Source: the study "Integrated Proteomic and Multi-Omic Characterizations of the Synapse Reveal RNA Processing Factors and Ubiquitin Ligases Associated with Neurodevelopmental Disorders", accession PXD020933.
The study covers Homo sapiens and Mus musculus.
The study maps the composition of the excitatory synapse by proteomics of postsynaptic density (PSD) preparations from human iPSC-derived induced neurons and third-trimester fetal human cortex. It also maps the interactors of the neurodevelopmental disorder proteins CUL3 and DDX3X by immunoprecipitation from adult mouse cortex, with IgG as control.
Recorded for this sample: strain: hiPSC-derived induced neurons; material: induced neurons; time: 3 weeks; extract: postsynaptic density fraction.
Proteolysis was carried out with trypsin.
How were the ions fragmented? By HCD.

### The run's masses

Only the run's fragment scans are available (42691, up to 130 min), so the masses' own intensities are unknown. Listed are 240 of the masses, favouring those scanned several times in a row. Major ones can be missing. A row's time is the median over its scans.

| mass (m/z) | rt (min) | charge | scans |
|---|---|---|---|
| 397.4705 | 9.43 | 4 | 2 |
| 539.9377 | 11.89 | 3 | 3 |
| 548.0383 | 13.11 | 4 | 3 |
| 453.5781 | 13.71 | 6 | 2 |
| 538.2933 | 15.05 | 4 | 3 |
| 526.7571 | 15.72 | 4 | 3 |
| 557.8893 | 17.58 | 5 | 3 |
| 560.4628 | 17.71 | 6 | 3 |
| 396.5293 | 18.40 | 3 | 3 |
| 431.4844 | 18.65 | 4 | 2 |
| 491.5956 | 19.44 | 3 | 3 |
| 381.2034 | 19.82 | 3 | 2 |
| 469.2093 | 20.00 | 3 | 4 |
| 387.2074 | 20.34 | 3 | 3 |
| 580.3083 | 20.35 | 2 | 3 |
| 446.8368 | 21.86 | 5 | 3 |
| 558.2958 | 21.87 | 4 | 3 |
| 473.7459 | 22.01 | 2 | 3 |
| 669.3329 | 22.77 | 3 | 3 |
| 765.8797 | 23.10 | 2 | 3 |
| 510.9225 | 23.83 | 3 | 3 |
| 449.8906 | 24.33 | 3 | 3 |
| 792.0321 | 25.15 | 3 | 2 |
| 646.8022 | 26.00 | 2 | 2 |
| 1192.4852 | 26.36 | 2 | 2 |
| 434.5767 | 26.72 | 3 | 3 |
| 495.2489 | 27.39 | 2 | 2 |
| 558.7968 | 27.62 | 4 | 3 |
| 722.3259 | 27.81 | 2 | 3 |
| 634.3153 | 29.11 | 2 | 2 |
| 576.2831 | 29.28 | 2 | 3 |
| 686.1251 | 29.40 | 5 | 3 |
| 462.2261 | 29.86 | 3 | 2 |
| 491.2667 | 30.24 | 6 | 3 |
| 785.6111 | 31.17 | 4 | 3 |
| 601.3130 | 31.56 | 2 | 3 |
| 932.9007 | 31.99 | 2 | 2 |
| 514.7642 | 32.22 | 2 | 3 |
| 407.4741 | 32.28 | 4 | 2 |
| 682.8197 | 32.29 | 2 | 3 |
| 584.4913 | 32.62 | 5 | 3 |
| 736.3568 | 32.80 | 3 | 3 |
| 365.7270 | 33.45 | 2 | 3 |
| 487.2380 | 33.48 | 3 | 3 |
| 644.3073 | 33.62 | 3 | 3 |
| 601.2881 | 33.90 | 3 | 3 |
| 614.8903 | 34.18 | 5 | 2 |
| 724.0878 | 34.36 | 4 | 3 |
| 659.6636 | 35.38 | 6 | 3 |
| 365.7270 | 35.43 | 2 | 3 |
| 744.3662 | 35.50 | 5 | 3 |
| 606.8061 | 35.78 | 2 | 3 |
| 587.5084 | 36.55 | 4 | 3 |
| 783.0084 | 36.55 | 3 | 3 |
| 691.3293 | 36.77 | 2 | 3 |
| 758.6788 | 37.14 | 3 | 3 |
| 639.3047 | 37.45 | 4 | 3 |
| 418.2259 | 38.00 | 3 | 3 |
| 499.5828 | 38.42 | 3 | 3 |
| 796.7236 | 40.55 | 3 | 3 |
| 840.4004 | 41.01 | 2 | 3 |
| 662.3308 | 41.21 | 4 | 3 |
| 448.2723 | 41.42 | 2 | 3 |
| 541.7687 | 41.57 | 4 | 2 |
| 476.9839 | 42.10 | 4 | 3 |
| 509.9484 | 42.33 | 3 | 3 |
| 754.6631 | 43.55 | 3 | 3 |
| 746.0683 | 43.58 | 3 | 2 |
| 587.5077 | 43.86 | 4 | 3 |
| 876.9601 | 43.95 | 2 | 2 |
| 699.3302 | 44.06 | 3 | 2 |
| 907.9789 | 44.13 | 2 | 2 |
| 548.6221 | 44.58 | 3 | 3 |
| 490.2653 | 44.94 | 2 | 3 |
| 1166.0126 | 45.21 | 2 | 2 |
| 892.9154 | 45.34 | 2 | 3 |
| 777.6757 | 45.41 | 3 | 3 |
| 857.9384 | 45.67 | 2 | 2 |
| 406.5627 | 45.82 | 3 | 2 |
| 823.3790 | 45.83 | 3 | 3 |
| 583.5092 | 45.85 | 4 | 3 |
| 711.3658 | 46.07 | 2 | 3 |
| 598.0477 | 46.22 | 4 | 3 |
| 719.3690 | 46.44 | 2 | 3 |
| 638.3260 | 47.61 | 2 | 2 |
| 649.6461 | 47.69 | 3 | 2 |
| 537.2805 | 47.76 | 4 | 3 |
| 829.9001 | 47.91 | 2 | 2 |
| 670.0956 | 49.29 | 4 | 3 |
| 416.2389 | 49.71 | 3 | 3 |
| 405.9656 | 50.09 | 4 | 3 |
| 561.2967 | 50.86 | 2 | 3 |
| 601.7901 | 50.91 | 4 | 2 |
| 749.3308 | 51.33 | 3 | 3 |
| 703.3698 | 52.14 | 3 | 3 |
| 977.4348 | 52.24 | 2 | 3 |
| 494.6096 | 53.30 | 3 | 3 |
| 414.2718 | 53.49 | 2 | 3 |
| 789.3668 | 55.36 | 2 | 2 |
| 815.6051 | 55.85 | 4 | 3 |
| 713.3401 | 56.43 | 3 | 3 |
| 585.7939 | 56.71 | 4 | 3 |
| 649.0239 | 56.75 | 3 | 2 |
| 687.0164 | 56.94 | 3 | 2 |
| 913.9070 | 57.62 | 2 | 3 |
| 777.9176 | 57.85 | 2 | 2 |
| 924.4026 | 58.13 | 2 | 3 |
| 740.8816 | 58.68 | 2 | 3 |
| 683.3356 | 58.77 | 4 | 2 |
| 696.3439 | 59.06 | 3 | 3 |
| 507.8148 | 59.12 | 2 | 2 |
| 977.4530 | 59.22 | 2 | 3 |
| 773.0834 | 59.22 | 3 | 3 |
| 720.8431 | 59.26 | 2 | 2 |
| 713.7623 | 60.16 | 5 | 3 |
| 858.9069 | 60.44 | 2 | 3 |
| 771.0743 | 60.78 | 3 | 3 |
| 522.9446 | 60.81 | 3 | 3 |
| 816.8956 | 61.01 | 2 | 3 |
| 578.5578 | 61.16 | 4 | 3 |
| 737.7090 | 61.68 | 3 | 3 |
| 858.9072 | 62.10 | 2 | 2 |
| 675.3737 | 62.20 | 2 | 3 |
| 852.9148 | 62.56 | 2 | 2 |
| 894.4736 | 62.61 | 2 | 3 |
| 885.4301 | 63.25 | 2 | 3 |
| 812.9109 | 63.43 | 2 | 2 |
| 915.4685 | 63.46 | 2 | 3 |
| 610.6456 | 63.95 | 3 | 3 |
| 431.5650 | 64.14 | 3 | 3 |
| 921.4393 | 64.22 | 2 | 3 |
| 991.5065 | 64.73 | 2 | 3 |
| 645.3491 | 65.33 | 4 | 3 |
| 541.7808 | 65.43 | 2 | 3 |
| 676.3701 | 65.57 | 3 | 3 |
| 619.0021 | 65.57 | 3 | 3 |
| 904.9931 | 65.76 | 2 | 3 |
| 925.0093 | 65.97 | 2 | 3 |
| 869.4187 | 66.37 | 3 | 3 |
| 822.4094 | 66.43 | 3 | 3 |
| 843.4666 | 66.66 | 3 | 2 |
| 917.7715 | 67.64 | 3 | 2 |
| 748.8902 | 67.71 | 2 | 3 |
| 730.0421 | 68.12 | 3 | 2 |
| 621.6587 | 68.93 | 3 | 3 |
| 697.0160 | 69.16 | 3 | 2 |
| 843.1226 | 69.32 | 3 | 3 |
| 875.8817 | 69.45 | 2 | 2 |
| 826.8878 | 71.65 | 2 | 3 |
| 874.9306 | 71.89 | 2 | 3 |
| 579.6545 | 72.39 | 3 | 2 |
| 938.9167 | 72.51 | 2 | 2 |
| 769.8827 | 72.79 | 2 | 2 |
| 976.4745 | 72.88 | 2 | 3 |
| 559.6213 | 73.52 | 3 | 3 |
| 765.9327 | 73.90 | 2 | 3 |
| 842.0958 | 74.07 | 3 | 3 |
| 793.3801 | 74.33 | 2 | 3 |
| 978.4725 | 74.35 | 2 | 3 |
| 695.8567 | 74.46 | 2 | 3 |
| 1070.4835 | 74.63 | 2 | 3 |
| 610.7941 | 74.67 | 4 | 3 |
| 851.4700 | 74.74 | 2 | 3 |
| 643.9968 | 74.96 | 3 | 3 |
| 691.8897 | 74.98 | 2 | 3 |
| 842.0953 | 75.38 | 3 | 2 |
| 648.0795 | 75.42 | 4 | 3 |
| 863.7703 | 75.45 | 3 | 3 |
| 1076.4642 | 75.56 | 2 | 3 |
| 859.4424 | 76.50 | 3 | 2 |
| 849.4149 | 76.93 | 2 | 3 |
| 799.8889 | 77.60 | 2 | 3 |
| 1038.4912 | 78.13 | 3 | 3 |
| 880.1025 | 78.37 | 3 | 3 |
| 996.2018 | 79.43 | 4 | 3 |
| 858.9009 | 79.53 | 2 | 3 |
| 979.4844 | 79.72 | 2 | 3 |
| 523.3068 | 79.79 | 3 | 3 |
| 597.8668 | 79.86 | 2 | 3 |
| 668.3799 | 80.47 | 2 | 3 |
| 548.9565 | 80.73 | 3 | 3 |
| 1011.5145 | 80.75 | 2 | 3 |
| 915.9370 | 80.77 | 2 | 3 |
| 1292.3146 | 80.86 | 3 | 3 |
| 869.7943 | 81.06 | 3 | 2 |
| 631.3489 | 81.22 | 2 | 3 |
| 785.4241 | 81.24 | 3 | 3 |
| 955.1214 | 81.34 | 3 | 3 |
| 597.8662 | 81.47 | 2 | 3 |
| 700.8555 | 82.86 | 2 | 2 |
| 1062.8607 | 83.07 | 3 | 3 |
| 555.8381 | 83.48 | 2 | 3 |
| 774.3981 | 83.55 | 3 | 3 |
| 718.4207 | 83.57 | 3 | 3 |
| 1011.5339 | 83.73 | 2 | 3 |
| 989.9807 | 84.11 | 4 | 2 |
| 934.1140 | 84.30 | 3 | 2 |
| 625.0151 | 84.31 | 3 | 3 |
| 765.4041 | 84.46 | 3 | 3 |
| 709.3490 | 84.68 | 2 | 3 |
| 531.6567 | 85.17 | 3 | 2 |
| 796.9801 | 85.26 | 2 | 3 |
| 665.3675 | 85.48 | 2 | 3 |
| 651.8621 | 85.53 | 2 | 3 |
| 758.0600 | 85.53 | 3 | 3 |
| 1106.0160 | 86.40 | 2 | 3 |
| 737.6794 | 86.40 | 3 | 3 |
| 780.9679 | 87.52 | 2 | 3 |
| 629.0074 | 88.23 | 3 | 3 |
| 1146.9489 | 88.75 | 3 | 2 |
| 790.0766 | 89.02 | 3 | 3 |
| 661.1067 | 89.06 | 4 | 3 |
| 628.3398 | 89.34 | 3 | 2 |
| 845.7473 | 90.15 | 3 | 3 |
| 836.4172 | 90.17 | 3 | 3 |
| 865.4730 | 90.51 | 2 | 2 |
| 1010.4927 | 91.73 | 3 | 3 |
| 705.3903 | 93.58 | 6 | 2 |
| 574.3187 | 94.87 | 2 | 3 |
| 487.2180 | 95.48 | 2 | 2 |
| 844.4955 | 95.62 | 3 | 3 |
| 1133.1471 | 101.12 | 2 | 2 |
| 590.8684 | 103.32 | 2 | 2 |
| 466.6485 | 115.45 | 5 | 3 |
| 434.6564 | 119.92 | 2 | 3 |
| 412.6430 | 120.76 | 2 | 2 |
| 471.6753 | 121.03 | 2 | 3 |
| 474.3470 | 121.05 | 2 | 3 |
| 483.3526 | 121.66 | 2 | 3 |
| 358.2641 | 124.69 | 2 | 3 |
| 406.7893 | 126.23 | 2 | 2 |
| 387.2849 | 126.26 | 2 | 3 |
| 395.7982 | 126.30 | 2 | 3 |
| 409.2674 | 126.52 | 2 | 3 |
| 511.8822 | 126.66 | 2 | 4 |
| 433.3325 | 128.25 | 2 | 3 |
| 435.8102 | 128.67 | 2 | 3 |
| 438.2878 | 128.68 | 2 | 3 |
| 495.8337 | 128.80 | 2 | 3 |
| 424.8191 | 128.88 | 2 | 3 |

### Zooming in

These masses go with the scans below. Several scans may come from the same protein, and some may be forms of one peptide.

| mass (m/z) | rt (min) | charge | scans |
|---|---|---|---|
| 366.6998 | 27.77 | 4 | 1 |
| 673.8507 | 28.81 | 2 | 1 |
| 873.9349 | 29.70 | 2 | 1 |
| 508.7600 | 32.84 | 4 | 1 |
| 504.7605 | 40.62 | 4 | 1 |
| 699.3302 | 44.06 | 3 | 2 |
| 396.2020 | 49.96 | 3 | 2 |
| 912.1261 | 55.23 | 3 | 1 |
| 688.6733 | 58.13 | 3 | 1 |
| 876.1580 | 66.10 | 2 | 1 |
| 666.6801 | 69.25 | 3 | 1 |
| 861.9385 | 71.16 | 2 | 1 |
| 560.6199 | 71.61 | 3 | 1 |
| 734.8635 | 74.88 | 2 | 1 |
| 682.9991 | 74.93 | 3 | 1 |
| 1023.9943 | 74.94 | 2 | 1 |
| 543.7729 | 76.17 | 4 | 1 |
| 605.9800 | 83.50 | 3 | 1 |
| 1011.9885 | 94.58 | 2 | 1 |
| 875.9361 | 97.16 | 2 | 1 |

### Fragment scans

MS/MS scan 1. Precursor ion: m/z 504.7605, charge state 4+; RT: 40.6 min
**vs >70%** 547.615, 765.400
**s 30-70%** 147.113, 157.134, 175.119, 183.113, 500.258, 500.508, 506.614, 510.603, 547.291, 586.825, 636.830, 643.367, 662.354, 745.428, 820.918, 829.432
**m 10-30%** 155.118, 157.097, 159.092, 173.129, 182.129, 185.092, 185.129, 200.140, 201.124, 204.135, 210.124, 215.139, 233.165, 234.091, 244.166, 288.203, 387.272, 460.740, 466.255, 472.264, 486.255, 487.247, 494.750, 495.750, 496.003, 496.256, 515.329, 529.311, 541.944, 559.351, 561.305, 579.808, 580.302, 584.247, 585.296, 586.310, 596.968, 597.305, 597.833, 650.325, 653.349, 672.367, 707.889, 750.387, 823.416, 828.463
Ions assigned: 175.119 [y1 +R] | 288.203 [y2 +L] | 387.272 [y3 +V] | 515.329 [y4 +Q] | 529.311 [y8++] | 586.825 [y9++ +D] | 643.367 [y10++ +L] | 707.889 [y11++ +E] | 472.264 [y11+++] | 765.400 [y12++ +D] | 510.603 [y12+++] | 829.432 [y13++ +Q] | 596.968 [y14+++ +M] | 820.918 [y13-NH3++] | 210.124 [b2-H2O] | 584.247 [b5-H2O] | 200.140 [a2] | 500.258 [precursor-H2O++++] | 500.508 [precursor-NH3++++] | 597.305 [y14+++ isotope]
Peptide call: QVMQDELDRKEEQVLR
Assignment confidence: near certain
Alternative assignments: none in contention

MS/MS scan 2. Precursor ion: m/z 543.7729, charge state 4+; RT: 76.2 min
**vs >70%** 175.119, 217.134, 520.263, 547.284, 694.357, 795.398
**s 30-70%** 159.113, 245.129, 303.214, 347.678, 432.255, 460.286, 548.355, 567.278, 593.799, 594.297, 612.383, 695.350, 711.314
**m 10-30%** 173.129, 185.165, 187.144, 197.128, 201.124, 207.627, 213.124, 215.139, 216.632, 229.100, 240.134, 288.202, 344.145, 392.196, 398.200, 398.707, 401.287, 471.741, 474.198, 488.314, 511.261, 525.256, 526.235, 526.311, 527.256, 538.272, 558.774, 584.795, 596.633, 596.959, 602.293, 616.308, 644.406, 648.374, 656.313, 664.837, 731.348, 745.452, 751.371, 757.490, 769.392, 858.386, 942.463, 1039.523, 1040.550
Ions assigned: 175.119 [y1 +R] | 303.214 [y2 +K] | 432.255 [y3 +E] | 216.632 [y3++] | 547.284 [y4 +D] | 694.357 [y5 +F] | 347.678 [y5++] | 795.398 [y6 +T] | 398.200 [y6++] | 942.463 [y7 +F] | 471.741 [y7++] | 1039.523 [y8 +P] | 520.263 [y8++] | 593.799 [y9++ +F] | 711.314 [b6] | 858.386 [b7 +F] | 567.278 [b9++ +KF] | 207.627 [y3-H2O++] | 511.261 [y8-H2O++] | 584.795 [y9-H2O++] | 731.348 [b12-NH3++] | 217.134 [int FP-CO] | 245.129 [int FP] | 392.196 [int FPF] | 594.297 [y9++ isotope]
Peptide call: C[+57.0215]IKPN[-17.0265]DFKFPFTFDEKR
Assignment confidence: likely
Alternative assignments: none in contention

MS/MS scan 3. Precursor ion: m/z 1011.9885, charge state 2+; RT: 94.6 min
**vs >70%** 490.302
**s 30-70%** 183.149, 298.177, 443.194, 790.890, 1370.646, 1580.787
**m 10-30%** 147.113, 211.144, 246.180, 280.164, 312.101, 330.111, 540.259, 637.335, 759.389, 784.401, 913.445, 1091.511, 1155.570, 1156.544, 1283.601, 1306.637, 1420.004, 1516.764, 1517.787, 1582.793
Ions assigned: 147.113 [y1 +K] | 246.180 [y2 +V] | 490.302 [y4 +PF] | 637.335 [y5 +M[+15.9949]] | 784.401 [y6 +F] | 913.445 [y7 +E] | 1283.601 [y10 +QNQ] | 1370.646 [y11 +S] | 1580.787 [y13 +PL] | 790.890 [y13++] | 330.111 [b3 +C[+39.9949]SV] | 443.194 [b4 +L] | 1306.637 [y11-CH4SO] | 312.101 [b3-H2O] | 183.149 [int LP-CO] | 211.144 [int LP] | 280.164 [int PLS-H2O] | 298.177 [int PLS]
Peptide call: C[+39.9949]SVLPLSQNQEFM[+15.9949]PFVK
Assignment confidence: likely
Alternative assignments: none in contention

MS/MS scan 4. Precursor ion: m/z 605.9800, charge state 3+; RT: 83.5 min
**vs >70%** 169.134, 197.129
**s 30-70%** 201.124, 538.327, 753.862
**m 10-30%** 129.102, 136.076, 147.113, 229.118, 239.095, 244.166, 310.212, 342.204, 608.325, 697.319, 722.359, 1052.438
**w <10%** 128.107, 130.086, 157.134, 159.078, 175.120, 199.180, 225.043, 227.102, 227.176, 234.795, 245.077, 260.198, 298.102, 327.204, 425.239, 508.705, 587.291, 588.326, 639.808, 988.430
Ions assigned: 147.113 [y1 +K] | 244.166 [y2 +P] | 1052.438 [y8] | 639.808 [y10++ +LL] | 697.319 [y11++ +D] | 753.862 [y12++ +L] | 197.129 [b2 +[+26.0157]-LG] | 310.212 [b3 +I] | 538.327 [b5 +LD] | 129.102 [y1-H2O] | 130.086 [y1-NH3] | 327.204 [y3-CH4SO] | 169.134 [a2] | 199.180 [int IL-CO] | 201.124 [int LD-CO] | 227.176 [int IL] | 229.118 [int LD] | 245.077 [int DE] | 342.204 [int ILD]
Peptide call: [+26.0157]-LGILDLLDEEC[+57.0215]KM[+15.9949]PK
Assignment confidence: very likely
Alternative assignments: none in contention

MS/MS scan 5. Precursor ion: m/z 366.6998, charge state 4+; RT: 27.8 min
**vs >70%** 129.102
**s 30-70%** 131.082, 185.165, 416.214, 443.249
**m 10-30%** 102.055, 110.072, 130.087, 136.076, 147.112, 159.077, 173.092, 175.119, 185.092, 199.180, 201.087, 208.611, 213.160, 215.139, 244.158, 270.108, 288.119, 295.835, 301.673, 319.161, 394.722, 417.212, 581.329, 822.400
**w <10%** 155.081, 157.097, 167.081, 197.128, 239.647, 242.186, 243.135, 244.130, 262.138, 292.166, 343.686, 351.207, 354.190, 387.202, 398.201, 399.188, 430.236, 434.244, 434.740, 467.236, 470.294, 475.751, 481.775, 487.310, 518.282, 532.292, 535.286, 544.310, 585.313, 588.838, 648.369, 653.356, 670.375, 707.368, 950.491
Ions assigned: 147.112 [y1 +K] | 262.138 [y2 +D] | 319.161 [y3 +G] | 416.214 [y4 +P] | 208.611 [y4++] | 544.310 [y5 +K] | 707.368 [y6 +Y] | 354.190 [y6++] | 822.400 [y7 +D] | 950.491 [y8 +K] | 475.751 [y8++] | 532.292 [y9++ +L] | 588.838 [y10++ +L] | 653.356 [y11++ +E] | 159.077 [b2 +SA] | 288.119 [b3 +E] | 129.102 [y1-H2O] | 130.087 [y1-NH3] | 244.130 [y2-H2O] | 398.201 [y4-H2O] | 399.188 [y4-NH3] | 467.236 [y8-NH3++] | 270.108 [b3-H2O] | 131.082 [a2] | 470.294 [int LLKD] | 535.286 [int KDYK] | 102.055 [imm E] | 136.076 [imm Y]
Peptide call: SAELLKDYKPGDK
Assignment confidence: near certain
Alternative assignments: none in contention

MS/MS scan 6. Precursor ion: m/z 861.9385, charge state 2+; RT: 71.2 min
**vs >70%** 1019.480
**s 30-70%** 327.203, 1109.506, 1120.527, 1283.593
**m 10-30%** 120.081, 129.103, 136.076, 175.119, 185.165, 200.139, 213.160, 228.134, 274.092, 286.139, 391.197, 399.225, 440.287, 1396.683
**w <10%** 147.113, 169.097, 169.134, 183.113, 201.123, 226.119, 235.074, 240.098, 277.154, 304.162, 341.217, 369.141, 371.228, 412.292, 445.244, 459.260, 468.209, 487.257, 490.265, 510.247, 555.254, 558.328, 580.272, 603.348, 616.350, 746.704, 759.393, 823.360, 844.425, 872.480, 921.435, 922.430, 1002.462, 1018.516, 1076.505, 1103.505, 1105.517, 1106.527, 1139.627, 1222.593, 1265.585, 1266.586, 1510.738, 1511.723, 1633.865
Ions assigned: 175.119 [y1 +R] | 304.162 [y2 +E] | 580.272 [y4 +FE] | 823.360 [y6 +NE] | 922.430 [y7 +V] | 1019.480 [y8 +P] | 510.247 [y8++] | 1120.527 [y9 +T] | 1283.593 [y10 +Y] | 1396.683 [y11 +L] | 213.160 [b2 +VL] | 327.203 [b3 +N] | 440.287 [b4 +L] | 603.348 [b5 +Y] | 1002.462 [y8-NH3] | 1103.505 [y9-NH3] | 1265.585 [y10-H2O] | 185.165 [a2] | 412.292 [a4] | 200.139 [int LN-CO] | 228.134 [int LN] | 277.154 [int LY] | 341.217 [int LNL] | 391.197 [int NLY] | 120.081 [imm F] | 136.076 [imm Y] | 1266.586 [y10-H2O isotope]
Peptide call: VLNLYTPVNEFEER
Assignment confidence: near certain
Alternative assignments: none in contention

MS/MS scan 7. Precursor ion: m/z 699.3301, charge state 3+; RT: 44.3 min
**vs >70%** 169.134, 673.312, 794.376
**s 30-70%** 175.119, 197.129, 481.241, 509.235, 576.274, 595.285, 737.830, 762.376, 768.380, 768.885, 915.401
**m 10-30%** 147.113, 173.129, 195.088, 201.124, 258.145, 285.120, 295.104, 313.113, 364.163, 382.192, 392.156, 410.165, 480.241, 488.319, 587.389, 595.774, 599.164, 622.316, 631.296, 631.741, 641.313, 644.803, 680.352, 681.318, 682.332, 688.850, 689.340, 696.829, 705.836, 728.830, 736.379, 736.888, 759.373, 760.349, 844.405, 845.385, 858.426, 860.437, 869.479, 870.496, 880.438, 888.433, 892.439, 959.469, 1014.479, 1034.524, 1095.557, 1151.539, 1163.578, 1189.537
Ions assigned: 175.119 [y1 +R] | 631.296 [y5] | 760.349 [y6 +E] | 888.433 [y7 +K] | 959.469 [y8 +A] | 480.241 [y8++] | 1189.537 [y10 +DD] | 644.803 [y11++ +V] | 673.312 [y12++ +G] | 737.830 [y13++ +E] | 794.376 [y14++ +I] | 892.439 [y16++ +PV] | 313.113 [b4] | 410.165 [b5 +P] | 509.235 [b6 +V] | 622.316 [b7 +I] | 641.313 [y12-CH4SO++] | 705.836 [y13-CH4SO++] | 728.830 [y13-H2O++] | 762.376 [y14-CH4SO++] | 860.437 [y16-CH4SO++] | 295.104 [b4-H2O] | 392.156 [b5-H2O] | 285.120 [a4] | 481.241 [a6]
Peptide call: [-17.0265]-QGGSPVIEGVDDAKEM[+15.9949]AHTR
Assignment confidence: near certain
Alternative assignments: none in contention

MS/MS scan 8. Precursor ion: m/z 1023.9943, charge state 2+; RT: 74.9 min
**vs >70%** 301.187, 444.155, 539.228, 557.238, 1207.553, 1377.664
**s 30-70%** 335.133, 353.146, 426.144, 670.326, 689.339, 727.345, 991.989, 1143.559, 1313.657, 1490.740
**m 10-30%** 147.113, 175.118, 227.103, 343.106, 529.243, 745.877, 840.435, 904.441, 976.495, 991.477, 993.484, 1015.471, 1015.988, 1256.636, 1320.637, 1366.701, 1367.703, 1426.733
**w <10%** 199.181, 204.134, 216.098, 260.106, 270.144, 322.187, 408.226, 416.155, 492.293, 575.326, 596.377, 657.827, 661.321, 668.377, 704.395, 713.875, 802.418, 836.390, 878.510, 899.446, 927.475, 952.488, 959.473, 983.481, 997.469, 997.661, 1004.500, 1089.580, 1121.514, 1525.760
Ions assigned: 175.118 [y1 +R] | 322.187 [y2 +F] | 492.293 [y4 +GI] | 904.441 [y7 +HQM[+15.9949]] | 991.477 [y8 +S] | 1207.553 [y10 +SE] | 1320.637 [y11 +I] | 1377.664 [y12 +G] | 689.339 [y12++] | 1490.740 [y13 +L] | 745.877 [y13++] | 802.418 [y14++ +L] | 343.106 [b3 +[-17.0265]-QAC[+57.0215]] | 444.155 [b4 +T] | 557.238 [b5 +L] | 670.326 [b6 +L] | 727.345 [b7 +G] | 840.435 [b8 +I] | 927.475 [b9 +S] | 575.326 [y5-CH4SO] | 1143.559 [y10-CH4SO] | 1256.636 [y11-CH4SO] | 1313.657 [y12-CH4SO] | 713.875 [y13-CH4SO++] | 959.473 [y17-H2O++] | 426.144 [b4-H2O] | 539.228 [b5-H2O] | 529.243 [a5] | 991.989 [precursor-CH4SO++] | 1015.471 [precursor-NH3++]
Peptide call: [-17.0265]-QAC[+57.0215]TLLGISESHQM[+15.9949]GIFR
Assignment confidence: near certain
Alternative assignments: none in contention

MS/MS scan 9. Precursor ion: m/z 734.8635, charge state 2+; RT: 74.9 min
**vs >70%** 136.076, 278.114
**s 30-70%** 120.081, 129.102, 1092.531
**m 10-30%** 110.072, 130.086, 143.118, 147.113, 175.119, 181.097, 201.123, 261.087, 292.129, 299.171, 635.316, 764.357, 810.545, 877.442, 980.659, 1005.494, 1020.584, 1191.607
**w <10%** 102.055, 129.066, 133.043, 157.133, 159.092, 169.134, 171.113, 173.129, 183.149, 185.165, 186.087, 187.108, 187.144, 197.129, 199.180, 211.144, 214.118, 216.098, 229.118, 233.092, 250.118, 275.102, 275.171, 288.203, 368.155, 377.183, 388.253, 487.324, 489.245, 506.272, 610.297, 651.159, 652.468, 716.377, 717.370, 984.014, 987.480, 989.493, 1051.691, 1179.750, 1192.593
Ions assigned: 175.119 [y1 +R] | 288.203 [y2 +L] | 506.272 [y3 +W[+31.9898]] | 635.316 [y4 +E] | 764.357 [y5 +E] | 877.442 [y6 +L] | 1005.494 [y7 +Q] | 1092.531 [y8 +S] | 1191.607 [y9 +V] | 278.114 [b2 +YN] | 377.183 [b3 +V] | 489.245 [y3-NH3] | 261.087 [b2-NH3] | 250.118 [a2] | 187.108 [int VS] | 214.118 [int NV] | 216.098 [int SQ] | 102.055 [imm E] | 136.076 [imm Y] | 159.092 [imm W]
Peptide call: YNVSQLEEW[+31.9898]LR
Assignment confidence: very likely
Alternative assignments: none in contention

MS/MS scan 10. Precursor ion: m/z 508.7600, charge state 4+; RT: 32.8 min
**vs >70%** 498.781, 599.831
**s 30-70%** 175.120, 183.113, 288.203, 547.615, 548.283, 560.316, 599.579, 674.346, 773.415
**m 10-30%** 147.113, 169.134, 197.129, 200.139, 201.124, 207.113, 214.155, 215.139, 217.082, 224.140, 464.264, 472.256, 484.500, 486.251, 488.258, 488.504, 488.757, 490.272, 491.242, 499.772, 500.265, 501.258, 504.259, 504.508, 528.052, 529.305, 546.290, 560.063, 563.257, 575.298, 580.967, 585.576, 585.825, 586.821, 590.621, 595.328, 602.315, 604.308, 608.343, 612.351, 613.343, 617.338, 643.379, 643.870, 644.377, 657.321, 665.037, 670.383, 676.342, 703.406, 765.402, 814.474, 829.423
Against scan 1, this peptide measures about 16.00 Da heavier. Recurring here: that scan's y1, y2, y8++, y9++, y11+++, y12++ and y13++.
Ions assigned: 175.120 [y1 +R] | 288.203 [y2 +L] | 644.377 [y5 +EQV] | 773.415 [y6 +E] | 529.305 [y8++ +RK] | 586.821 [y9++ +D] | 472.256 [y11+++ +EL] | 765.402 [y12++ +D] | 829.423 [y13++ +Q] | 200.139 [a2] | 504.259 [precursor-H2O++++] | 504.508 [precursor-NH3++++]
Peptide call: QVM[+15.9949]QDELDRKEEQVLR
Assignment confidence: near certain
Alternative assignments: none in contention

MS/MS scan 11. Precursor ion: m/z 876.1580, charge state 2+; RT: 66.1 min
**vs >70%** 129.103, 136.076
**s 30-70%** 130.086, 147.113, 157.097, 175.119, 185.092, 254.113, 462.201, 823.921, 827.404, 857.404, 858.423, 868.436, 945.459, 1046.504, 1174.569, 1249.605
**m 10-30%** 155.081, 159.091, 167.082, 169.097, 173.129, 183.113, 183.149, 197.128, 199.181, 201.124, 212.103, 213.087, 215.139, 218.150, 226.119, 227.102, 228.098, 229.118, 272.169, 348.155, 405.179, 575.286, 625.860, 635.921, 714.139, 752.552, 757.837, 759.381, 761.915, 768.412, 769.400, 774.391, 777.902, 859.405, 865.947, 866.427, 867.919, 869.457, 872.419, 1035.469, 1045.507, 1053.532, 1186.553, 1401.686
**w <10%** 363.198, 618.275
Ions assigned: none
Peptide call: no peptide assigned

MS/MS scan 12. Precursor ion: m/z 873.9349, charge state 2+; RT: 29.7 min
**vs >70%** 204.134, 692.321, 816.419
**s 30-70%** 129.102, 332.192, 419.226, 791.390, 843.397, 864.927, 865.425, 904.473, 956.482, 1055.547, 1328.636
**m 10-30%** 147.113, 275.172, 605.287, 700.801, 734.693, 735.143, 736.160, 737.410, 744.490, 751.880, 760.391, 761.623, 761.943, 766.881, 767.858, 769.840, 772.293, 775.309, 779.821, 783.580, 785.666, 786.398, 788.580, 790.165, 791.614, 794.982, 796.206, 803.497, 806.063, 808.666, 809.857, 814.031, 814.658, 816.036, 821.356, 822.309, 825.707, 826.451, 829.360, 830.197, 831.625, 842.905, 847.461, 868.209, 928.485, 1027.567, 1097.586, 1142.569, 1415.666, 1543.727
Ions assigned: 147.113 [y1 +K] | 204.134 [y2 +G] | 275.172 [y3 +A] | 332.192 [y4 +G] | 419.226 [y5 +S] | 605.287 [y7 +GE] | 692.321 [y8 +S] | 791.390 [y9 +V] | 904.473 [y10 +I] | 816.419 [y16++] | 843.397 [b7] | 956.482 [b8 +I] | 1055.547 [b9 +V] | 1142.569 [b10 +S] | 1328.636 [b12 +GE] | 1415.666 [b13 +S] | 1543.727 [b15 +GA] | 129.102 [y1-H2O] | 928.485 [a8] | 864.927 [precursor-H2O++] | 865.425 [precursor-NH3++]
Peptide call: DERNQSIIVSGESGAGK
Assignment confidence: near certain
Alternative assignments: none in contention

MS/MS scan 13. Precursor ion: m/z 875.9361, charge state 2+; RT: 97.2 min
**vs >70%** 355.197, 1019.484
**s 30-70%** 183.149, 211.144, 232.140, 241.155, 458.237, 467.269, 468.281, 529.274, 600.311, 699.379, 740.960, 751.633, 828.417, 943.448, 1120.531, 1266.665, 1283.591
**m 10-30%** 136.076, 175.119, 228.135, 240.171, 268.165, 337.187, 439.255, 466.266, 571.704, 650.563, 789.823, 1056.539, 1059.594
Ions assigned: 175.119 [y1 +R] | 1019.484 [y8] | 1120.531 [y9 +T] | 1283.591 [y10 +Y] | 241.155 [b2 +[+27.9949]-VL] | 355.197 [b3 +N] | 468.281 [b4 +L] | 337.187 [b3-H2O] | 136.076 [imm Y]
Peptide call: [+27.9949]-VLNLYTPVNEFEER
Assignment confidence: long shot
Alternative assignments: none in contention

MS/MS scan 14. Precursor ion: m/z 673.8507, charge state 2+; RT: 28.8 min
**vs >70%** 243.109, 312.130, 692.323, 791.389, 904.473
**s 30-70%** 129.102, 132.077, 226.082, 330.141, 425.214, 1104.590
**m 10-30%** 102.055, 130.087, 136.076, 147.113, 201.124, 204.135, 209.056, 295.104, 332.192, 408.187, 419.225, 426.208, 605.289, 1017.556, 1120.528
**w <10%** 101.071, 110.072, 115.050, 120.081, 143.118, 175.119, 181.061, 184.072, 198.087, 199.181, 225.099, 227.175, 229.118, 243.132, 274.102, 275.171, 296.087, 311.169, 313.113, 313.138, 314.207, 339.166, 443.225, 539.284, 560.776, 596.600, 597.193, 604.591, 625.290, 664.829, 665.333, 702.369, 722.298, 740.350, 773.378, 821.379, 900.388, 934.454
Relative to scan 12, this peptide measures about 400.17 Da lighter. Shared peaks include that scan's y2, y3, y4, y5, y7, y8, y9 and y10. Shifted by that mass: that scan's b7 to 443.225 (b4 here).
Ions assigned: 147.113 [y1 +K] | 204.135 [y2 +G] | 275.171 [y3 +A] | 332.192 [y4 +G] | 419.225 [y5 +S] | 605.289 [y7 +GE] | 692.323 [y8 +S] | 791.389 [y9 +V] | 904.473 [y10 +I] | 1017.556 [y11 +I] | 1104.590 [y12 +S] | 243.109 [b2 +NQ] | 330.141 [b3 +S] | 443.225 [b4 +I] | 129.102 [y1-H2O] | 130.087 [y1-NH3] | 773.378 [y9-H2O] | 225.099 [b2-H2O] | 226.082 [b2-NH3] | 312.130 [b3-H2O] | 313.113 [b3-NH3] | 425.214 [b4-H2O] | 539.284 [b5-NH3] | 665.333 [precursor-NH3++] | 199.181 [int II-CO] | 201.124 [int SI] | 227.175 [int II] | 274.102 [int SGE] | 314.207 [int SII] | 101.071 [imm Q] | 102.055 [imm E]
Peptide call: NQSIIVSGESGAGK
Assignment confidence: near certain
Alternative assignments: none in contention

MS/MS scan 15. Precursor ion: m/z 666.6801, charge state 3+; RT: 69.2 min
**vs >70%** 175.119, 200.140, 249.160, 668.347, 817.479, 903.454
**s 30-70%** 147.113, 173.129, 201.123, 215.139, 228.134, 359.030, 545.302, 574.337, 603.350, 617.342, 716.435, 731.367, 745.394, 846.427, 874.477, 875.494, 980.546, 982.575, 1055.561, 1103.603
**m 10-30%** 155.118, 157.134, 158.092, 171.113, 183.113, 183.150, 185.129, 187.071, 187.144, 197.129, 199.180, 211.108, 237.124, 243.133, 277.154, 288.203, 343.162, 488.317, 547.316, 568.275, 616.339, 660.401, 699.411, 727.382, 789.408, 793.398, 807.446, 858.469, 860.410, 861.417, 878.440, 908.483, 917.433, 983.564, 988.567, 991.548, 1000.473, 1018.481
Ions assigned: 175.119 [y1 +R] | 288.203 [y2 +L] | 488.317 [y4 +SI] | 603.350 [y5 +D] | 716.435 [y6 +L] | 817.479 [y7 +T] | 980.546 [y8 +Y] | 545.302 [b5] | 616.339 [b6 +A] | 731.367 [b7 +D] | 860.410 [b8 +E] | 917.433 [b9 +G] | 1018.481 [b10 +T] | 158.092 [y1-NH3] | 699.411 [y6-NH3] | 1000.473 [b10-H2O] | 903.454 [b17-H2O++] | 861.417 [b8 isotope]
Peptide call: RTSSIADEGTYTLDSILR
Assignment confidence: near certain
Alternative assignments: none in contention

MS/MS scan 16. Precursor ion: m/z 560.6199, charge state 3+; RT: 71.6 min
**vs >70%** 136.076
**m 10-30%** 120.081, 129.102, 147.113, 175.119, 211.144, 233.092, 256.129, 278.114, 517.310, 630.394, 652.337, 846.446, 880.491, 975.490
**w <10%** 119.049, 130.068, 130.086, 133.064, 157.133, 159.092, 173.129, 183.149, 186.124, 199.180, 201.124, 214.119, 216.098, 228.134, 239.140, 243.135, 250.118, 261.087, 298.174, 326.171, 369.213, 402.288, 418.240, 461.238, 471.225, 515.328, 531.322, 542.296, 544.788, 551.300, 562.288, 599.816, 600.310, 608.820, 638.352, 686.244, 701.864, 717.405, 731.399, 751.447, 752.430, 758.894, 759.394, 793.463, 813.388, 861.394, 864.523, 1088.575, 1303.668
Relative to scan 9, the neutral mass is about 211.13 Da heavier. Shared peaks include that scan's b2. Moved by the same mass: scan 9's y3 to 717.405 (y5 here), y4 to 846.446 (y6 here), y5 to 975.490 (y7 here), y6 to 1088.575 (y8 here), y8 to 1303.668 (y10 here).
Ions assigned: 147.113 [y1 +K] | 418.240 [y3 +RD] | 531.322 [y4 +L] | 717.405 [y5 +W] | 846.446 [y6 +E] | 975.490 [y7 +E] | 1088.575 [y8 +L] | 544.788 [y8++] | 608.820 [y9++ +Q] | 1303.668 [y10 +S] | 652.337 [y10++] | 701.864 [y11++ +V] | 758.894 [y12++ +N] | 278.114 [b2 +YN] | 129.102 [y1-H2O] | 130.086 [y1-NH3] | 599.816 [y9-H2O++] | 600.310 [y9-NH3++] | 261.087 [b2-NH3] | 250.118 [a2] | 186.124 [int NV-CO] | 214.119 [int NV] | 216.098 [int SQ] | 243.135 [int LE] | 136.076 [imm Y] | 159.092 [imm W] | 759.394 [y12++ isotope]
Peptide call: YNVSQLEEWLRDK
Assignment confidence: near certain
Alternative assignments: none in contention

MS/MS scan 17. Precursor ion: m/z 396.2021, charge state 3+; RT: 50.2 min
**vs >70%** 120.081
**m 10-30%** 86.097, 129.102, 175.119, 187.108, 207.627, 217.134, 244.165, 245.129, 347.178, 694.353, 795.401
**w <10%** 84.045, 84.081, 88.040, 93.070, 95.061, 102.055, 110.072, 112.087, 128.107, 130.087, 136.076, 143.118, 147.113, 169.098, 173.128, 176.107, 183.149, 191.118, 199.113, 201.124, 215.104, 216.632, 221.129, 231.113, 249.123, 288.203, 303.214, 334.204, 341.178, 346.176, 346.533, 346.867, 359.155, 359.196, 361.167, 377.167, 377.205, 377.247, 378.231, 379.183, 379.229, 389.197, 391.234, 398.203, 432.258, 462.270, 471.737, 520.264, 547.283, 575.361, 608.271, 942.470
Ions assigned: 175.119 [y1 +R] | 303.214 [y2 +K] | 432.258 [y3 +E] | 216.632 [y3++] | 547.283 [y4 +D] | 694.353 [y5 +F] | 795.401 [y6 +T] | 398.203 [y6++] | 942.470 [y7 +F] | 471.737 [y7++] | 520.264 [y8++ +P] | 347.178 [y8+++] | 245.129 [b2 +FP] | 207.627 [y3-H2O++] | 389.197 [y6-H2O++] | 217.134 [a2] | 221.129 [int FT-CO] | 231.113 [int FT-H2O] | 249.123 [int FT] | 346.176 [int PFT] | 608.271 [int PFTFD] | 84.045 [imm E-H2O] | 84.081 [imm K-NH3] | 88.040 [imm D] | 102.055 [imm E] | 112.087 [imm R-NH3] | 120.081 [imm F]
Peptide call: FPFTFDEKR
Assignment confidence: near certain
Alternative assignments: none in contention

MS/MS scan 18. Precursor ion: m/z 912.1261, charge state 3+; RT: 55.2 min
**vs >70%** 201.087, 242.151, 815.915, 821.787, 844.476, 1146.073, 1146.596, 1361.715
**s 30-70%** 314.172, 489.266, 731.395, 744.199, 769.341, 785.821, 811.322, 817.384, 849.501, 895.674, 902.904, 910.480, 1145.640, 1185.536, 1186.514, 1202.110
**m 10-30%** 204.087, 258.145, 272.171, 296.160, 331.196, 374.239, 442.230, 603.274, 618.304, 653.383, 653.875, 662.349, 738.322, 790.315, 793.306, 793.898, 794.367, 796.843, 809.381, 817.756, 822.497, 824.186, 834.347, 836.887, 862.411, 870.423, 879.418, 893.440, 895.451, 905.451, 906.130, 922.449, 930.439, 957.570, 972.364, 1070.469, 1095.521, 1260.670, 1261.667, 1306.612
Ions assigned: 374.239 [y3 +VQK] | 489.266 [y4 +D] | 618.304 [y5 +E] | 731.395 [y6 +L] | 844.476 [y7 +L] | 957.570 [y8 +I] | 1145.640 [y10 +ST] | 1260.670 [y11 +D] | 1361.715 [y12 +T] | 1146.073 [y20++] | 201.087 [b2 +EA] | 314.172 [b3 +I] | 442.230 [b4 +Q] | 794.367 [b14++] | 258.145 [y2-NH3] | 296.160 [b3-H2O] | 879.418 [b8-H2O] | 905.451 [precursor-H2O+++] | 1261.667 [y11 isotope]
Peptide call: EAIQPKDDKNTMTDSTILLEDVQK as its M+2 isotope
Assignment confidence: near certain
Alternative assignments: none in contention

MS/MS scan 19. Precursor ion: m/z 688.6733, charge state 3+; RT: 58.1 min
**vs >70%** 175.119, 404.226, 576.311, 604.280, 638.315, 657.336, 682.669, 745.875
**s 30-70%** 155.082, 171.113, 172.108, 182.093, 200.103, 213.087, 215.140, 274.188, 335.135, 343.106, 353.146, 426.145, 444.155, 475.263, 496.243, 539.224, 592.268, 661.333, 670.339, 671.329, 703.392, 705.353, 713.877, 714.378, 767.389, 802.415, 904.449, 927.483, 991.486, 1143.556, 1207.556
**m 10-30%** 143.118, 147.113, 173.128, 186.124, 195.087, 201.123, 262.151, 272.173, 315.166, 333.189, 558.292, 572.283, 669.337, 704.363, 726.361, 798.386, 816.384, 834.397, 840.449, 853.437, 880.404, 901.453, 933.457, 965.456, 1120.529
Relative to scan 8, the neutral mass is about 17.02 Da heavier. Shared peaks include that scan's y1, y7, y8, y10, y13++ and y14++.
Ions assigned: 175.119 [y1 +R] | 767.389 [y6] | 904.449 [y7 +H] | 991.486 [y8 +S] | 496.243 [y8++] | 1120.529 [y9 +E] | 1207.556 [y10 +S] | 604.280 [y10++] | 745.875 [y13++ +LGI] | 802.415 [y14++ +L] | 200.103 [b2 +QA] | 475.263 [y4-NH3] | 703.392 [y6-CH4SO] | 840.449 [y7-CH4SO] | 927.483 [y8-CH4SO] | 1143.556 [y10-CH4SO] | 572.283 [y10-CH4SO++] | 713.877 [y13-CH4SO++] | 182.093 [b2-H2O] | 343.106 [b3-NH3] | 444.155 [b4-NH3] | 669.337 [b6-H2O] | 726.361 [b7-H2O] | 172.108 [a2] | 682.669 [precursor-H2O+++] | 714.378 [y13-CH4SO++ isotope]
Peptide call: QAC[+57.0215]TLLGISESHQM[+15.9949]GIFR
Assignment confidence: near certain
Alternative assignments: none in contention

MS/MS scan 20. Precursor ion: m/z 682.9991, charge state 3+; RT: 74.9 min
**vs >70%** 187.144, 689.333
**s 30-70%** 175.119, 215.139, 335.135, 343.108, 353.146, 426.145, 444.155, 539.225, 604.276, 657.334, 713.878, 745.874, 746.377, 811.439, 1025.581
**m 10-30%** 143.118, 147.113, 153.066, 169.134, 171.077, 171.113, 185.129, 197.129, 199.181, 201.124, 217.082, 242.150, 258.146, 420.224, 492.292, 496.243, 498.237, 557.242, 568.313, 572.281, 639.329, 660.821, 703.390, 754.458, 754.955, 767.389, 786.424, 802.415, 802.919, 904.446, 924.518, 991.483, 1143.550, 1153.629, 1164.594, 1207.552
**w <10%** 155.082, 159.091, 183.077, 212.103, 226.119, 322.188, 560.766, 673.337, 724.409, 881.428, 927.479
Same neutral mass as scan 8, in a different charge state and at about the same time. The peaks in common include scan 8's y2, y4, y7, y8, y10, y12++, y13++ and y14++.
Ions assigned: 175.119 [y1 +R] | 322.188 [y2 +F] | 492.292 [y4 +GI] | 639.329 [y5 +M[+15.9949]] | 767.389 [y6 +Q] | 904.446 [y7 +H] | 991.483 [y8 +S] | 496.243 [y8++] | 560.766 [y9++ +E] | 1207.552 [y10 +S] | 604.276 [y10++] | 660.821 [y11++ +I] | 689.333 [y12++ +G] | 745.874 [y13++ +L] | 802.415 [y14++ +L] | 183.077 [b2 +[-17.0265]-QA] | 343.108 [b3 +C[+57.0215]] | 444.155 [b4 +T] | 557.242 [b5 +L] | 1143.550 [b11] | 703.390 [y6-CH4SO] | 927.479 [y8-CH4SO] | 572.281 [y10-CH4SO++] | 657.334 [y12-CH4SO++] | 713.878 [y13-CH4SO++] | 426.145 [b4-H2O] | 539.225 [b5-H2O] | 155.082 [a2] | 143.118 [int LG-CO] | 171.113 [int LG] | 187.144 [int TL-CO] | 197.129 [int TL-H2O] | 201.124 [int IS] | 215.139 [int TL] | 217.082 [int SE] | 258.146 [int GIS] | 746.377 [y13++ isotope] | 802.919 [y14++ isotope]
Peptide call: [-17.0265]-QAC[+57.0215]TLLGISESHQM[+15.9949]GIFR
Assignment confidence: near certain
Alternative assignments: none in contention

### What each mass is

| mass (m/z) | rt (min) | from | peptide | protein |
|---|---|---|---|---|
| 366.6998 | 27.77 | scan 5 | SAELLKDYKPGDK | MYO5A |
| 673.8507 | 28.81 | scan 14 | NQSIIVSGESGAGK | MYO5A (or a close relative) |
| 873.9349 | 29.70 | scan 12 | DERNQSIIVSGESGAGK | MYO5A |
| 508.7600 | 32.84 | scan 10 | QVM[+15.9949]QDELDRKEEQVLR | MYO5A |
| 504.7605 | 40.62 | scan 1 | QVMQDELDRKEEQVLR | MYO5A |
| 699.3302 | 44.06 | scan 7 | [-17.0265]-QGGSPVIEGVDDAKEM[+15.9949]AHTR | MYO5A |
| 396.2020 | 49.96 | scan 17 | FPFTFDEKR | MYO5A |
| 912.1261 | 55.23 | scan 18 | EAIQPKDDKNTMTDSTILLEDVQK as its M+2 isotope | MYO5A |
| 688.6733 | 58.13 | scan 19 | QAC[+57.0215]TLLGISESHQM[+15.9949]GIFR | MYO5A |
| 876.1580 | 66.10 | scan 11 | unlabelled | - |
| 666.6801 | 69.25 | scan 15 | RTSSIADEGTYTLDSILR | MYO5A |
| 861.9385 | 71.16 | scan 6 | VLNLYTPVNEFEER | MYO5A |
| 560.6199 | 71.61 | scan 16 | YNVSQLEEWLRDK | MYO5A |
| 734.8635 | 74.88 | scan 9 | YNVSQLEEW[+31.9898]LR | MYO5A |
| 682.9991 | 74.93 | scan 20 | [-17.0265]-QAC[+57.0215]TLLGISESHQM[+15.9949]GIFR | MYO5A |
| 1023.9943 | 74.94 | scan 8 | [-17.0265]-QAC[+57.0215]TLLGISESHQM[+15.9949]GIFR | MYO5A |
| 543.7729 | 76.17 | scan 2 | C[+57.0215]IKPN[-17.0265]DFKFPFTFDEKR (uncertain) | MYO5A, if the peptide is right |
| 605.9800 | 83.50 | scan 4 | [+26.0157]-LGILDLLDEEC[+57.0215]KM[+15.9949]PK | MYO5A |
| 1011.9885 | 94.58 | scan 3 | C[+39.9949]SVLPLSQNQEFM[+15.9949]PFVK (uncertain) | GARS1, if the peptide is right |
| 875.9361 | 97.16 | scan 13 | [+27.9949]-VLNLYTPVNEFEER (only a guess) | MYO5A, if the peptide is right |

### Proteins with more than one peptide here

- Scans 1, 4, 5, 6, 7, 8, 9, 10, 12, 14, 15, 16, 17, 18, 19 and 20: 13 peptides of Unconventional myosin-Va (MYO5A, Q9Y4I1). These scans cover residues 24-36, 153-169, 290-327, 503-517, 668-676, 1170-1185, 1278-1301, 1649-1666, 1721-1733 and 1782-1795 of its 1855 residues. 1 of the peptides could also come from a close relative. Scans 2 and 13 may belong here too.